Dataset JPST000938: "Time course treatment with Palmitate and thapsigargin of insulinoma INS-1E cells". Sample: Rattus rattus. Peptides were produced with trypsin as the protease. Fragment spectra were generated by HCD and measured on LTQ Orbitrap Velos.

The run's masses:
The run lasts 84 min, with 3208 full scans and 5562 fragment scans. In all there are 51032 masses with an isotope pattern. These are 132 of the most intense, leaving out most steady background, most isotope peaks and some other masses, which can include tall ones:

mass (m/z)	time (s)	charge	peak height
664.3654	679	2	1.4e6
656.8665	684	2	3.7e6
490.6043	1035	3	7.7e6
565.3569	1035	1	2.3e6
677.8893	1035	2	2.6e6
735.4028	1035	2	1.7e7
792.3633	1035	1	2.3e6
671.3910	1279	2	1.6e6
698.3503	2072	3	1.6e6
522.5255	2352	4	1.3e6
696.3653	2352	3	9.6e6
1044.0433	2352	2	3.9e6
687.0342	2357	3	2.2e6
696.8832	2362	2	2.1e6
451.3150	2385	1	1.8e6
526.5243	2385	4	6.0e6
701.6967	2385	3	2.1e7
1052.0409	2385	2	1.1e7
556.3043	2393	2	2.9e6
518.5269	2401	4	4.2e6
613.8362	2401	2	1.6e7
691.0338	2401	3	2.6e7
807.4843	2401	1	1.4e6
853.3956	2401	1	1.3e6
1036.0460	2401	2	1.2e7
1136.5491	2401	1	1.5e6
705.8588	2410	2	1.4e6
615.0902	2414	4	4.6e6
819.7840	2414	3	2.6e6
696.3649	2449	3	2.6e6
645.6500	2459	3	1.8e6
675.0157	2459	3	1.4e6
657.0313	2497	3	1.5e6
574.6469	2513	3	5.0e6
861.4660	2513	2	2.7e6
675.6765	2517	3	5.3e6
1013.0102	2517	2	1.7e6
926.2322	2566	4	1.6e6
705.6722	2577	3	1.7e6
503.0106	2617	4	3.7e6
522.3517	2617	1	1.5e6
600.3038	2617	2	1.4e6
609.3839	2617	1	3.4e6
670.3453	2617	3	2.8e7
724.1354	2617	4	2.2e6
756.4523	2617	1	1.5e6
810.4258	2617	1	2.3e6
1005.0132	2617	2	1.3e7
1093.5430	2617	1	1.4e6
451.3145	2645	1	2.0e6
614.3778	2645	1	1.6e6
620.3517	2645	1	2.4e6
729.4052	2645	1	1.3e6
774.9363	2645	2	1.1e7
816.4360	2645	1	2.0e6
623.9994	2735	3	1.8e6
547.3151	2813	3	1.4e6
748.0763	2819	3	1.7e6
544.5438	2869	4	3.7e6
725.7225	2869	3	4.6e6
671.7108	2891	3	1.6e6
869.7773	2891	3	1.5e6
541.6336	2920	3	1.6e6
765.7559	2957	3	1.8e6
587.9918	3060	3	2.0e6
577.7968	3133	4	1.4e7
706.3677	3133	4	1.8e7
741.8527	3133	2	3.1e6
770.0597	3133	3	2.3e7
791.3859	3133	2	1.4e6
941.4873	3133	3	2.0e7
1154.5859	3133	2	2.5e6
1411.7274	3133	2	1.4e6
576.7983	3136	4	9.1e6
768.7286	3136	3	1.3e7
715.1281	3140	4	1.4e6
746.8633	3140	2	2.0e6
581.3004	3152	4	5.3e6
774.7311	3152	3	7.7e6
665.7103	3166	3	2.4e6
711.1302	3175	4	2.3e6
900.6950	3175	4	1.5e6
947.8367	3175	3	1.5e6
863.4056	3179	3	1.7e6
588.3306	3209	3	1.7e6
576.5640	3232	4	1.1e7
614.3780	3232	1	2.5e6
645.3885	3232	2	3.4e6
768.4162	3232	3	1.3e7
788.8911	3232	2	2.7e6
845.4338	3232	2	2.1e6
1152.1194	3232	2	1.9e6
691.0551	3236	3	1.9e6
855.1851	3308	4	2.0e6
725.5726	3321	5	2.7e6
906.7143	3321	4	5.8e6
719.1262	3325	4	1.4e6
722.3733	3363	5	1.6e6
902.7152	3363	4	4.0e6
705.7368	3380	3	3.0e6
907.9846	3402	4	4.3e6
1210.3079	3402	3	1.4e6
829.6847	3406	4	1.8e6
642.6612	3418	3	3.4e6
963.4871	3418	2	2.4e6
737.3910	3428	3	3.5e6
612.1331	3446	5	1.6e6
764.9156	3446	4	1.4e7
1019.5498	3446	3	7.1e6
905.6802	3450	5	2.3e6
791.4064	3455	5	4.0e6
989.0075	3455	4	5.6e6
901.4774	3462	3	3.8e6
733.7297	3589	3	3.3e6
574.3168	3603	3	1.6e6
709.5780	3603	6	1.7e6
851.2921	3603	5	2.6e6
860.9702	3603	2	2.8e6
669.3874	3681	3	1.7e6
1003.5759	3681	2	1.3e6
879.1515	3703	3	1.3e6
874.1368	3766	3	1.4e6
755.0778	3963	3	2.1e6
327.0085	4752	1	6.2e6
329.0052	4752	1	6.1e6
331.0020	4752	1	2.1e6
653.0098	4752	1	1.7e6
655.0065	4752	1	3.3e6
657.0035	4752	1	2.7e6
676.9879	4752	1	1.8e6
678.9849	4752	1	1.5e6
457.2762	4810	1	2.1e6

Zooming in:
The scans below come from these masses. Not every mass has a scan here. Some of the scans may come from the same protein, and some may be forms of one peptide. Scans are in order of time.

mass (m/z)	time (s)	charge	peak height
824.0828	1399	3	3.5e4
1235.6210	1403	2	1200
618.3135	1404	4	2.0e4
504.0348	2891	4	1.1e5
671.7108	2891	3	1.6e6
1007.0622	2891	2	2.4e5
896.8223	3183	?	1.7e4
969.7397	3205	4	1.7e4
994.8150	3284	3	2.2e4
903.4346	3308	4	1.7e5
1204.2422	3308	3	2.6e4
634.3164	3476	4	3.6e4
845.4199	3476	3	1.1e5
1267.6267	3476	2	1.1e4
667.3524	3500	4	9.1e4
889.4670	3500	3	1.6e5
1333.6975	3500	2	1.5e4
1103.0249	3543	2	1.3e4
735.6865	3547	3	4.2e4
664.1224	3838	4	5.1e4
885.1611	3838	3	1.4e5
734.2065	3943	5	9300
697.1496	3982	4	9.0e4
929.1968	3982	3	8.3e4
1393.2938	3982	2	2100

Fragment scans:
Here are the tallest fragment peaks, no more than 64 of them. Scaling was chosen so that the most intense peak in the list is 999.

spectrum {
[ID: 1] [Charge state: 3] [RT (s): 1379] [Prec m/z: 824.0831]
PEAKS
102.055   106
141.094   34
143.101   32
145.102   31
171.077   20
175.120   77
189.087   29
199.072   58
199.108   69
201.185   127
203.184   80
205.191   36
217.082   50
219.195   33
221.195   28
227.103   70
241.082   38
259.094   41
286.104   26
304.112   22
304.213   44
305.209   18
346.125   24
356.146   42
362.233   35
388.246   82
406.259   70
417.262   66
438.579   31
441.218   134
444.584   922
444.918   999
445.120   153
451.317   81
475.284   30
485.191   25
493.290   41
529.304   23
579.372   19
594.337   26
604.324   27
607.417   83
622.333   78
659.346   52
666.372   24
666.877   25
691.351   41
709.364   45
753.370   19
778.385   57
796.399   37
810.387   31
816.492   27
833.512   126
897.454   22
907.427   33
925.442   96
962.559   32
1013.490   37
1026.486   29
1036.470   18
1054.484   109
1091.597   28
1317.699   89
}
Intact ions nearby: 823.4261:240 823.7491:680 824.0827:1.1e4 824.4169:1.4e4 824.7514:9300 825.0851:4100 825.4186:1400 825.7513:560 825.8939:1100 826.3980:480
Proposed peptide: (itraq8)-TSESSEEVPEEEPEK(itraq8)R
Assignment confidence: confident
Peak assignments: 175.120 is y1 +R, 607.417 is y2 +K(itraq8), 304.213 is y2^2, 833.512 is y4 +PE, 417.262 is y4^2, 962.559 is y5 +E, 1091.597 is y6 +E, 1317.699 is y8 +PE, 659.346 is y8^2, 406.259 is b1 +(itraq8)-T, 493.290 is b2 +S, 622.333 is b3 +E, 709.364 is b4 +S, 796.399 is b5 +S, 925.442 is b6 +E, 1054.484 is b7 +E, 816.492 is y4-17, 475.284 is b2-18, 604.324 is b3-18, 691.351 is b4-18, 778.385 is b5-18, 907.427 is b6-18, 1036.470 is b7-18, 594.337 is a3, 897.454 is a6, 1026.486 is a7, 286.104 is int. SES-18, 304.112 is int. SES, 346.125 is int. SEE, 356.146 is int. PEE, 485.191 is int. PEEE, 102.055 is immonium E, 305.209 is whole tag

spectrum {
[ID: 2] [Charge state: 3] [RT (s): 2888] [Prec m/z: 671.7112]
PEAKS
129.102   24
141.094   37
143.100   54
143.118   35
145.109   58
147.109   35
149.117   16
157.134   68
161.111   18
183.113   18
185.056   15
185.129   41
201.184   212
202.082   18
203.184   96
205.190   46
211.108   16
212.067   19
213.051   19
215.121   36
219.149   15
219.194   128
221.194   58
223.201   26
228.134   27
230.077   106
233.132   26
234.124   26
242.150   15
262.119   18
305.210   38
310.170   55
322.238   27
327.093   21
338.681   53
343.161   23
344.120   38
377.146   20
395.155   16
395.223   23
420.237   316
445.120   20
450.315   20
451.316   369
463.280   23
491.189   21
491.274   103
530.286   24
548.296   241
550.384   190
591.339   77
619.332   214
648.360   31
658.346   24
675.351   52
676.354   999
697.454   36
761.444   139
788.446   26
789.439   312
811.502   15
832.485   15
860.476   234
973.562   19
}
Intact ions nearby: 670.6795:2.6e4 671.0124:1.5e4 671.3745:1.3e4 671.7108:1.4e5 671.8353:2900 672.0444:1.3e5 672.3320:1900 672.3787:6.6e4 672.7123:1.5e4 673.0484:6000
Proposed peptide: (itraq8)-DAGAGIALNDNFVK(itraq8)
Assignment confidence: confident
Peak assignments: 451.316 is y1 +K(itraq8), 550.384 is y2 +V, 697.454 is y3 +F, 811.502 is y4 +N, 420.237 is b1 +(itraq8)-D, 491.274 is b2 +A, 548.296 is b3 +G, 619.332 is b4 +A, 676.354 is b5 +G, 789.439 is b6 +I, 860.476 is b7 +A, 973.562 is b8 +L, 788.446 is y13-18^2, 530.286 is b3-18, 658.346 is b5-18, 463.280 is a2, 591.339 is a4, 648.360 is a5, 761.444 is a6, 832.485 is a7, 157.134 is int. IA-28, 185.129 is int. IA, 202.082 is int. ND-28, 228.134 is int. LN, 230.077 is int. ND, 234.124 is int. NF-28, 242.150 is int. AGI, 262.119 is int. NF, 343.161 is int. LND, 344.120 is int. NDN, 377.146 is int. DNF, 491.189 is int. NDNF, 305.210 is whole tag

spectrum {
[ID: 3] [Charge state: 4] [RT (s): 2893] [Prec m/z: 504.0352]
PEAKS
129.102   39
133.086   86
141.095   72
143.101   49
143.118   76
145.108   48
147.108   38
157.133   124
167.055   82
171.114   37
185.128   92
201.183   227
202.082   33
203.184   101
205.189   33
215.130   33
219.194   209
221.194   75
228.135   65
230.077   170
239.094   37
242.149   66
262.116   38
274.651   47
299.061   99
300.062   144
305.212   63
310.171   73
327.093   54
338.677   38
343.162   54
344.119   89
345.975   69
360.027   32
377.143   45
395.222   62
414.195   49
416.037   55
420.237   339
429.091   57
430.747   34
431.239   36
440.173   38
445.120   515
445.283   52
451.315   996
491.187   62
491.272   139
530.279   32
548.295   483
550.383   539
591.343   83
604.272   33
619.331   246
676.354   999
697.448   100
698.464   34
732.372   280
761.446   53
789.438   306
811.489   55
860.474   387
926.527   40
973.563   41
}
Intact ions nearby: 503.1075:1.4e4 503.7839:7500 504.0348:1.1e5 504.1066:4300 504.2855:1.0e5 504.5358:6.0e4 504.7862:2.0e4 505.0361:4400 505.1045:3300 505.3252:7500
Same neutral mass as scan 2, in a different charge state and at about the same time. Shared peaks include that scan's b5, b6, b7, b8, y1, y2, y3 and y4.
Proposed peptide: (itraq8)-DAGAGIALNDNFVK(itraq8)
Assignment confidence: confident
Peak assignments: 451.315 is y1 +K(itraq8), 550.383 is y2 +V, 697.448 is y3 +F, 811.489 is y4 +N, 926.527 is y5 +D, 420.237 is b1 +(itraq8)-D, 491.272 is b2 +A, 548.295 is b3 +G, 619.331 is b4 +A, 676.354 is b5 +G, 789.438 is b6 +I, 860.474 is b7 +A, 973.563 is b8 +L, 530.279 is b3-18, 591.343 is a4, 761.446 is a6, 143.118 is int. GI-28, 157.133 is int. IA-28, 171.114 is int. GI, 185.128 is int. IA, 202.082 is int. ND-28, 228.135 is int. LN, 230.077 is int. ND, 242.149 is int. AGI, 262.116 is int. NF, 343.162 is int. LND, 344.119 is int. NDN, 377.143 is int. DNF, 414.195 is int. ALND, 491.187 is int. NDNF, 305.212 is whole tag

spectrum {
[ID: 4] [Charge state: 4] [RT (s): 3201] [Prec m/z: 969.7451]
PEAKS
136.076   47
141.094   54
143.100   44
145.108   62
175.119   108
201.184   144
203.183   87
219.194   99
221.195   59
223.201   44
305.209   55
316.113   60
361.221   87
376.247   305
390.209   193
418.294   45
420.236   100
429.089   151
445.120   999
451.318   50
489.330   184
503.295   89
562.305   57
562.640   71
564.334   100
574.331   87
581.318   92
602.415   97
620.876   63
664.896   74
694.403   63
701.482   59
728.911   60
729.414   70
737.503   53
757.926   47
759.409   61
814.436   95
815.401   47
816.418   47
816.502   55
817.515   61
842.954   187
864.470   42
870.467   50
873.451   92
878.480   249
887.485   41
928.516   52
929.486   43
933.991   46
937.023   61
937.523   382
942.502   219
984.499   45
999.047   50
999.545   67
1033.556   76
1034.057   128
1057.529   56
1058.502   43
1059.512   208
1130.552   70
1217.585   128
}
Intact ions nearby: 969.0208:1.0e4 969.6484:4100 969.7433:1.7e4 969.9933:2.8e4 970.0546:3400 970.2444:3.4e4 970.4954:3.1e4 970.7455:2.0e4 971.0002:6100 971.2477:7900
Proposed peptide: (itraq8)-K(itraq8)FQDLSEGNGAQLSFAEDISAGENGQALSQR
Assignment confidence: confident
Peak assignments: 175.119 is y1 +R, 390.209 is y3 +SQ, 503.295 is y4 +L, 574.331 is y5 +A, 759.409 is y7 +GQ, 873.451 is y8 +N, 1059.512 is y10 +GE, 1130.552 is y11 +A, 1217.585 is y12 +S, 737.503 is b1 +(itraq8)-K(itraq8), 564.334 is b4^2 +FQD, 620.876 is b5^2 +L, 728.911 is b7^2 +SE, 814.436 is b9^2 +GN, 842.954 is b10^2 +G, 878.480 is b11^2 +A, 942.502 is b12^2 +Q, 999.047 is b13^2 +L, 984.499 is y9-18, 933.991 is b12-17^2, 1033.556 is b14-18^2, 1034.057 is b14-17^2, 316.113 is int. AED, 305.209 is whole tag, 729.414 is b7^2 isotope, 999.545 is b13^2 isotope

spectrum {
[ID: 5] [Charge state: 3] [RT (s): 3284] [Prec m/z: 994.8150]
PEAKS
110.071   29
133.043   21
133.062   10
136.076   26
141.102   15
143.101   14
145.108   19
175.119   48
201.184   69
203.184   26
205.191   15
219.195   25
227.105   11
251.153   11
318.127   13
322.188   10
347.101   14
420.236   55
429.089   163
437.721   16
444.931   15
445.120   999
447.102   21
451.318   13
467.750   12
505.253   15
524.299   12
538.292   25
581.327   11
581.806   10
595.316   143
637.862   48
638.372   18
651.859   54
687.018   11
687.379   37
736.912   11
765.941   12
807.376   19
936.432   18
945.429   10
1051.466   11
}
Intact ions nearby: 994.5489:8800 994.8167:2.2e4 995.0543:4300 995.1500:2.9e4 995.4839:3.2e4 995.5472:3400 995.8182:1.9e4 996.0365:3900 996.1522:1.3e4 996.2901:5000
Proposed peptide: (itraq8)-DW(diox)RPALNLAVLDC(cam)ADETNSAVC(cam)R
Assignment confidence: leaning
Peak assignments: 175.119 is y1 +R, 505.253 is y4 +AVC(cam), 807.376 is y7 +TNS, 936.432 is y8 +E, 420.236 is b1 +(itraq8)-D, 538.292 is b6^2, 595.316 is b7^2 +N, 651.859 is b8^2 +L, 687.379 is b9^2 +A, 736.912 is b10^2 +V, 318.127 is y2-17, 945.429 is y17-18^2, 437.721 is b4-17^2, 347.101 is int. DC(cam)A, 133.043 is immonium C(cam)

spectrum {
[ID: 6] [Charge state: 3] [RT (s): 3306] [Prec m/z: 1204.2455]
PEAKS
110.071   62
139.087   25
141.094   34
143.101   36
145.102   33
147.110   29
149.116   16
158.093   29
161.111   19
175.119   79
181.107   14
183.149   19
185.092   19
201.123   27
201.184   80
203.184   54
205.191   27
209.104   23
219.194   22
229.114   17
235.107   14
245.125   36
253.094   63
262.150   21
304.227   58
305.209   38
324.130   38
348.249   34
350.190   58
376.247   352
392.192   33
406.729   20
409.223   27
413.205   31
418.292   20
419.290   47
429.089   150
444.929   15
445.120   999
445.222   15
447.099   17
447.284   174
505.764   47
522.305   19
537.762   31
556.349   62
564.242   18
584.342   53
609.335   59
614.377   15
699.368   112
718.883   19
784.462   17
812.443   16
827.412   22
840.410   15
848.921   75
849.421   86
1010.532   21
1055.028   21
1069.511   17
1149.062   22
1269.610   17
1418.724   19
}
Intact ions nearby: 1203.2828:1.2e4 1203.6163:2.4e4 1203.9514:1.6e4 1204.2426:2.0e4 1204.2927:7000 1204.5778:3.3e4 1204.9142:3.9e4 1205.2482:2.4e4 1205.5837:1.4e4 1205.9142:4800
Proposed peptide: (itraq8)-AAHDLM(ox)DIEGEPSLDC(cam)TPIRETTESIFSR
Assignment confidence: confident
Peak assignments: 175.119 is y1 +R, 262.150 is y2 +S, 409.223 is y3 +F, 522.305 is y4 +I, 609.335 is y5 +S, 1069.511 is y9, 848.921 is y14^2, 1055.028 is y18^2, 376.247 is b1 +(itraq8)-A, 447.284 is b2 +A, 584.342 is b3 +H, 699.368 is b4 +D, 350.190 is b4^2, 812.443 is b5 +L, 406.729 is b5^2, 537.762 is b7^2 +M(ox)D, 158.093 is y1-17, 245.125 is y2-17, 392.192 is y3-17, 1418.724 is y12-17, 840.410 is y14-17^2, 348.249 is a1, 419.290 is a2, 556.349 is a3, 784.462 is a5, 324.130 is int. AHD, 413.205 is int. PSLD, 110.071 is immonium H, 305.209 is whole tag, 849.421 is y14^2 isotope

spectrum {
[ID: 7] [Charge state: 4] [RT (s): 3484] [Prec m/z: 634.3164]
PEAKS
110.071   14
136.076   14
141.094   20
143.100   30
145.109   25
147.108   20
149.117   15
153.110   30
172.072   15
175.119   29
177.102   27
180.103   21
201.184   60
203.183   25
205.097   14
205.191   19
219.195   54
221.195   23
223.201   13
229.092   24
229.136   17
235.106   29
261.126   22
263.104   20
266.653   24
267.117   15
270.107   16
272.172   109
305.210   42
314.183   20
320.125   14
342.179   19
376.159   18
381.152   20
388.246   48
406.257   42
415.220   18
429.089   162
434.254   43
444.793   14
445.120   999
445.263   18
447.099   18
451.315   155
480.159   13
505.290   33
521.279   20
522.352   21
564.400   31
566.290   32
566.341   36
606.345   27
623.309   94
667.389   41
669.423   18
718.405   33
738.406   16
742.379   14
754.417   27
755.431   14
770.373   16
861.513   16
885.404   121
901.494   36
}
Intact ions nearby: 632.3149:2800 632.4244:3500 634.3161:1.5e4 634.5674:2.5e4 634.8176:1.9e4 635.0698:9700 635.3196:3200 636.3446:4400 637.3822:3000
Proposed peptide: (itraq8)-TC(cam)GFDFGGNIIM(ox)FSTDK(itraq8)
Assignment confidence: confident
Peak assignments: 451.315 is y1 +K(itraq8), 566.341 is y2 +D, 667.389 is y3 +T, 754.417 is y4 +S, 901.494 is y5 +F, 406.257 is b1 +(itraq8)-T, 566.290 is b2 +C(cam), 623.309 is b3 +G, 770.373 is b4 +F, 885.404 is b5 +D, 742.379 is a4, 305.210 is whole tag, 755.431 is y4 isotope

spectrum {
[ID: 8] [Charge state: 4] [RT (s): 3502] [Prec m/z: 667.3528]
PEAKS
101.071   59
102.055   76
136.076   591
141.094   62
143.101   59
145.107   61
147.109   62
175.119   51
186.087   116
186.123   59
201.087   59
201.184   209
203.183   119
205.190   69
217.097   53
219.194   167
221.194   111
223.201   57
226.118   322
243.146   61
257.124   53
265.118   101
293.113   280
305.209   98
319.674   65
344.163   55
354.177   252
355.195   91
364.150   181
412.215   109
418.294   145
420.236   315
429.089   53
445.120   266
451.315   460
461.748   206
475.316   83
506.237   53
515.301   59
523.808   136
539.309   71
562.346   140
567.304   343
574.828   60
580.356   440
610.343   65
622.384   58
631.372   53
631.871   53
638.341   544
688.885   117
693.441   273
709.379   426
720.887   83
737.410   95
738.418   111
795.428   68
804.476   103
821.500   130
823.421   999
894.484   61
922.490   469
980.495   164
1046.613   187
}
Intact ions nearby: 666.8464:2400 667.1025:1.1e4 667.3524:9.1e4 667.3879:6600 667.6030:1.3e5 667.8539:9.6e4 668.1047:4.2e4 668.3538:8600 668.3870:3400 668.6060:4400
Proposed peptide: (itraq8)-DFAANVYEAFSTPQQLEK(itraq8)
Assignment confidence: confident
Peak assignments: 451.315 is y1 +K(itraq8), 580.356 is y2 +E, 693.441 is y3 +L, 821.500 is y4 +Q, 1046.613 is y6 +PQ, 523.808 is y6^2, 420.236 is b1 +(itraq8)-D, 567.304 is b2 +F, 638.341 is b3 +A, 709.379 is b4 +A, 823.421 is b5 +N, 922.490 is b6 +V, 562.346 is y2-18, 804.476 is y4-17, 515.301 is y6-17^2, 539.309 is a2, 610.343 is a3, 795.428 is a5, 894.484 is a6, 186.087 is int. AN, 201.087 is int. EA, 226.118 is int. PQ, 257.124 is int. QQ, 265.118 is int. YE-28, 293.113 is int. YE, 354.177 is int. PQQ, 364.150 is int. YEA, 101.071 is immonium Q, 102.055 is immonium E, 136.076 is immonium Y, 305.209 is whole tag

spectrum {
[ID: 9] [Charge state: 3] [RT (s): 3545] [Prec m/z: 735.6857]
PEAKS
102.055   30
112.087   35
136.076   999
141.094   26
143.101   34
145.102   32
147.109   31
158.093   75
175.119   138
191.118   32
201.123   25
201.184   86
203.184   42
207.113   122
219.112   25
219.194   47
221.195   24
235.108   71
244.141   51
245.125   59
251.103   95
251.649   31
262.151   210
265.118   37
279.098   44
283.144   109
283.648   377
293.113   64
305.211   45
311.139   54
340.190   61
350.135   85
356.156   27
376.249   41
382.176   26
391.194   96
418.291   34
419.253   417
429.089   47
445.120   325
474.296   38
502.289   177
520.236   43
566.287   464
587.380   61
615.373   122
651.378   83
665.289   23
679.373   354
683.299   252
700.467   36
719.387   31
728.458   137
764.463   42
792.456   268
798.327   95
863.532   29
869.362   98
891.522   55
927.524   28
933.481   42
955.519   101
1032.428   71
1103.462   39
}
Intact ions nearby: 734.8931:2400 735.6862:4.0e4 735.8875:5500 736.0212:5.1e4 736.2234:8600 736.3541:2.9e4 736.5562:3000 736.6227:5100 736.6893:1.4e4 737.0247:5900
Proposed peptide: (itraq8)-NM(ox)LLYFAYADYEESR
Assignment confidence: confident
Peak assignments: 175.119 is y1 +R, 262.151 is y2 +S, 391.194 is y3 +E, 520.236 is y4 +E, 683.299 is y5 +Y, 798.327 is y6 +D, 869.362 is y7 +A, 1032.428 is y8 +Y, 1103.462 is y9 +A, 419.253 is b1 +(itraq8)-N, 566.287 is b2 +M(ox), 679.373 is b3 +L, 792.456 is b4 +L, 955.519 is b5 +Y, 158.093 is y1-17, 244.141 is y2-18, 245.125 is y2-17, 665.289 is y5-18, 502.289 is b2-64, 615.373 is b3-64, 728.458 is b4-64, 891.522 is b5-64, 651.378 is a3, 764.463 is a4, 927.524 is a5, 191.118 is int. FA-28, 207.113 is int. AY-28, 219.112 is int. FA, 235.108 is int. AY, 251.103 is int. DY-28, 265.118 is int. YE-28, 279.098 is int. DY, 283.144 is int. YF-28, 293.113 is int. YE, 311.139 is int. YF, 350.135 is int. YAD, 382.176 is int. YFA, 102.055 is immonium E, 112.087 is immonium R-17, 136.076 is immonium Y, 305.211 is whole tag

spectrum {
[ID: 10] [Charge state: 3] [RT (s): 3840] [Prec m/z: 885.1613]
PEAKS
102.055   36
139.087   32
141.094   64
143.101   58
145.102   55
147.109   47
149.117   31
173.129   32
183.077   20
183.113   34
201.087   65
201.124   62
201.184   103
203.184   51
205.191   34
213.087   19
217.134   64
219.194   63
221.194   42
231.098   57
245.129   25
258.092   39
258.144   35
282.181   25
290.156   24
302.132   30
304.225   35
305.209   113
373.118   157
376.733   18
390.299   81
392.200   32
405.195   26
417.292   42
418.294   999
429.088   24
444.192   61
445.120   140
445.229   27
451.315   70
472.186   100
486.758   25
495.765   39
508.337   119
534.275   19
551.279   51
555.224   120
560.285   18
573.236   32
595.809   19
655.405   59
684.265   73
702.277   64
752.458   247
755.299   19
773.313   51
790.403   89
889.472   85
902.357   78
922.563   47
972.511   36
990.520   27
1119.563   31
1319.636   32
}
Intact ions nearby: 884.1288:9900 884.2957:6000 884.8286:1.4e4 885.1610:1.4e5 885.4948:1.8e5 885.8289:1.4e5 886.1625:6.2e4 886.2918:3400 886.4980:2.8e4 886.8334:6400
Proposed peptide: (itraq8)-IPC(cam)DVTEAEVISLGLPFGK(itraq8)
Assignment confidence: confident
Peak assignments: 451.315 is y1 +K(itraq8), 508.337 is y2 +G, 655.405 is y3 +F, 752.458 is y4 +P, 376.733 is y4^2, 922.563 is y6 +GL, 418.294 is b1 +(itraq8)-I, 790.403 is b4 +PC(cam)D, 889.472 is b5 +V, 990.520 is b6 +T, 1119.563 is b7 +E, 1319.636 is b9 +AE, 972.511 is b6-18, 390.299 is a1, 173.129 is int. VT-28, 183.077 is int. EA-18, 183.113 is int. VT-18, 201.087 is int. EA, 201.124 is int. VT, 213.087 is int. TE-18, 217.134 is int. PF-28, 231.098 is int. TE, 245.129 is int. PF, 258.092 is int. PC(cam), 258.144 is int. SLG, 302.132 is int. TEA, 373.118 is int. PC(cam)D, 472.186 is int. PC(cam)DV, 573.236 is int. PC(cam)DVT, 702.277 is int. PC(cam)DVTE, 102.055 is immonium E, 305.209 is whole tag

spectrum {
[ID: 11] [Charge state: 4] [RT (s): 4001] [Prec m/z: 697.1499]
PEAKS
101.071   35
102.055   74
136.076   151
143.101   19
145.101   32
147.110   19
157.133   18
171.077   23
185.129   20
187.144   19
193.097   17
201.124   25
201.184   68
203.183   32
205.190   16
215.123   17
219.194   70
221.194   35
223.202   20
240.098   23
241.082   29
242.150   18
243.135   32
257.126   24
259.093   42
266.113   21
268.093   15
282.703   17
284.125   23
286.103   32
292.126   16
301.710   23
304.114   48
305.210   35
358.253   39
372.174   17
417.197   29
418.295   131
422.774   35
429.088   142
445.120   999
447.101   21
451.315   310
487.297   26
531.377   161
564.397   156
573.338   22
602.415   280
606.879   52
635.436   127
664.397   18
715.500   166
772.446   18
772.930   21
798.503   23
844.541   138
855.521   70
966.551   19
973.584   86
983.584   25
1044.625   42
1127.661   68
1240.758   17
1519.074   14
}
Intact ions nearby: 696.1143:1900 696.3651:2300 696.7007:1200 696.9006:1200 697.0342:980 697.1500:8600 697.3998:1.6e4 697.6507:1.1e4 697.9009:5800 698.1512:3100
Proposed peptide: (itraq8)-LLALEEATLSTDLQQGYALK(itraq8)
Assignment confidence: confident
Peak assignments: 451.315 is y1 +K(itraq8), 564.397 is y2 +L, 282.703 is y2^2, 635.436 is y3 +A, 798.503 is y4 +Y, 855.521 is y5 +G, 983.584 is y6 +Q, 418.295 is b1 +(itraq8)-L, 531.377 is b2 +L, 602.415 is b3 +A, 715.500 is b4 +L, 844.541 is b5 +E, 973.584 is b6 +E, 1044.625 is b7 +A, 966.551 is y6-17, 1127.661 is b8-18, 157.133 is int. LA-28, 185.129 is int. LA, 201.124 is int. LS, 241.082 is int. EE-18, 242.150 is int. LQ, 243.135 is int. LE, 257.126 is int. QQ, 259.093 is int. EE, 286.103 is int. STD-18, 292.126 is int. GYA, 304.114 is int. STD, 372.174 is int. LEE, 417.197 is int. LSTD, 101.071 is immonium Q, 102.055 is immonium E, 136.076 is immonium Y, 305.210 is whole tag

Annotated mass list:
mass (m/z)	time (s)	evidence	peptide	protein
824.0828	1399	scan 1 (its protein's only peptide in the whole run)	(itraq8)-TSESSEEVPEEEPEK(itraq8)R	Fam169a (rests on one peptide)
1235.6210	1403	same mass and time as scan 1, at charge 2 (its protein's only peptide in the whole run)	(itraq8)-TSESSEEVPEEEPEK(itraq8)R	Fam169a (rests on one peptide)
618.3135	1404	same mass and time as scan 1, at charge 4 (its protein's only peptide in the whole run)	(itraq8)-TSESSEEVPEEEPEK(itraq8)R	Fam169a (rests on one peptide)
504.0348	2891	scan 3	(itraq8)-DAGAGIALNDNFVK(itraq8)	Gapdh
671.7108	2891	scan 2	(itraq8)-DAGAGIALNDNFVK(itraq8)	Gapdh
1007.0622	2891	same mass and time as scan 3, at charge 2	(itraq8)-DAGAGIALNDNFVK(itraq8)	Gapdh
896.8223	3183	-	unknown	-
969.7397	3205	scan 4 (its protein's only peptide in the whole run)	(itraq8)-K(itraq8)FQDLSEGNGAQLSFAEDISAGENGQALSQR	Rrp1b (rests on one peptide)
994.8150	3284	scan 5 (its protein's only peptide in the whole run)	(itraq8)-DW(diox)RPALNLAVLDC(cam)ADETNSAVC(cam)R (uncertain)	Qsox1, if the peptide is right (rests on one peptide)
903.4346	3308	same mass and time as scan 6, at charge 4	(itraq8)-AAHDLM(ox)DIEGEPSLDC(cam)TPIRETTESIFSR	Macf1
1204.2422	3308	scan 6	(itraq8)-AAHDLM(ox)DIEGEPSLDC(cam)TPIRETTESIFSR	Macf1
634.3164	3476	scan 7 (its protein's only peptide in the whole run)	(itraq8)-TC(cam)GFDFGGNIIM(ox)FSTDK(itraq8)	Eif3i (rests on one peptide)
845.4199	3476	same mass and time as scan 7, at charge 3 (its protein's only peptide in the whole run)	(itraq8)-TC(cam)GFDFGGNIIM(ox)FSTDK(itraq8)	Eif3i (rests on one peptide)
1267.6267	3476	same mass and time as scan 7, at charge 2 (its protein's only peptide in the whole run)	(itraq8)-TC(cam)GFDFGGNIIM(ox)FSTDK(itraq8)	Eif3i (rests on one peptide)
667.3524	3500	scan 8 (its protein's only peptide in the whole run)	(itraq8)-DFAANVYEAFSTPQQLEK(itraq8)	Pex3 (rests on one peptide)
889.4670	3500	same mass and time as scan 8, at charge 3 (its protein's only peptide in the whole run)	(itraq8)-DFAANVYEAFSTPQQLEK(itraq8)	Pex3 (rests on one peptide)
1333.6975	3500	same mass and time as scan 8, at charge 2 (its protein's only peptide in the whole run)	(itraq8)-DFAANVYEAFSTPQQLEK(itraq8)	Pex3 (rests on one peptide)
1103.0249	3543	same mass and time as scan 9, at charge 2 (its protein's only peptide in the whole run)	(itraq8)-NM(ox)LLYFAYADYEESR	Cstf3 (rests on one peptide)
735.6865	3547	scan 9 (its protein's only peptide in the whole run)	(itraq8)-NM(ox)LLYFAYADYEESR	Cstf3 (rests on one peptide)
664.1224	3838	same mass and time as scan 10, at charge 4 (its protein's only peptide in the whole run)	(itraq8)-IPC(cam)DVTEAEVISLGLPFGK(itraq8)	Ptbp3 (rests on one peptide)
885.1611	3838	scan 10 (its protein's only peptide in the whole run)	(itraq8)-IPC(cam)DVTEAEVISLGLPFGK(itraq8)	Ptbp3 (rests on one peptide)
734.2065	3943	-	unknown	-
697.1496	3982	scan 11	(itraq8)-LLALEEATLSTDLQQGYALK(itraq8)	Ubr4
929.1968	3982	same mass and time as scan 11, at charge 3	(itraq8)-LLALEEATLSTDLQQGYALK(itraq8)	Ubr4
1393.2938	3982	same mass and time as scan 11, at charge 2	(itraq8)-LLALEEATLSTDLQQGYALK(itraq8)	Ubr4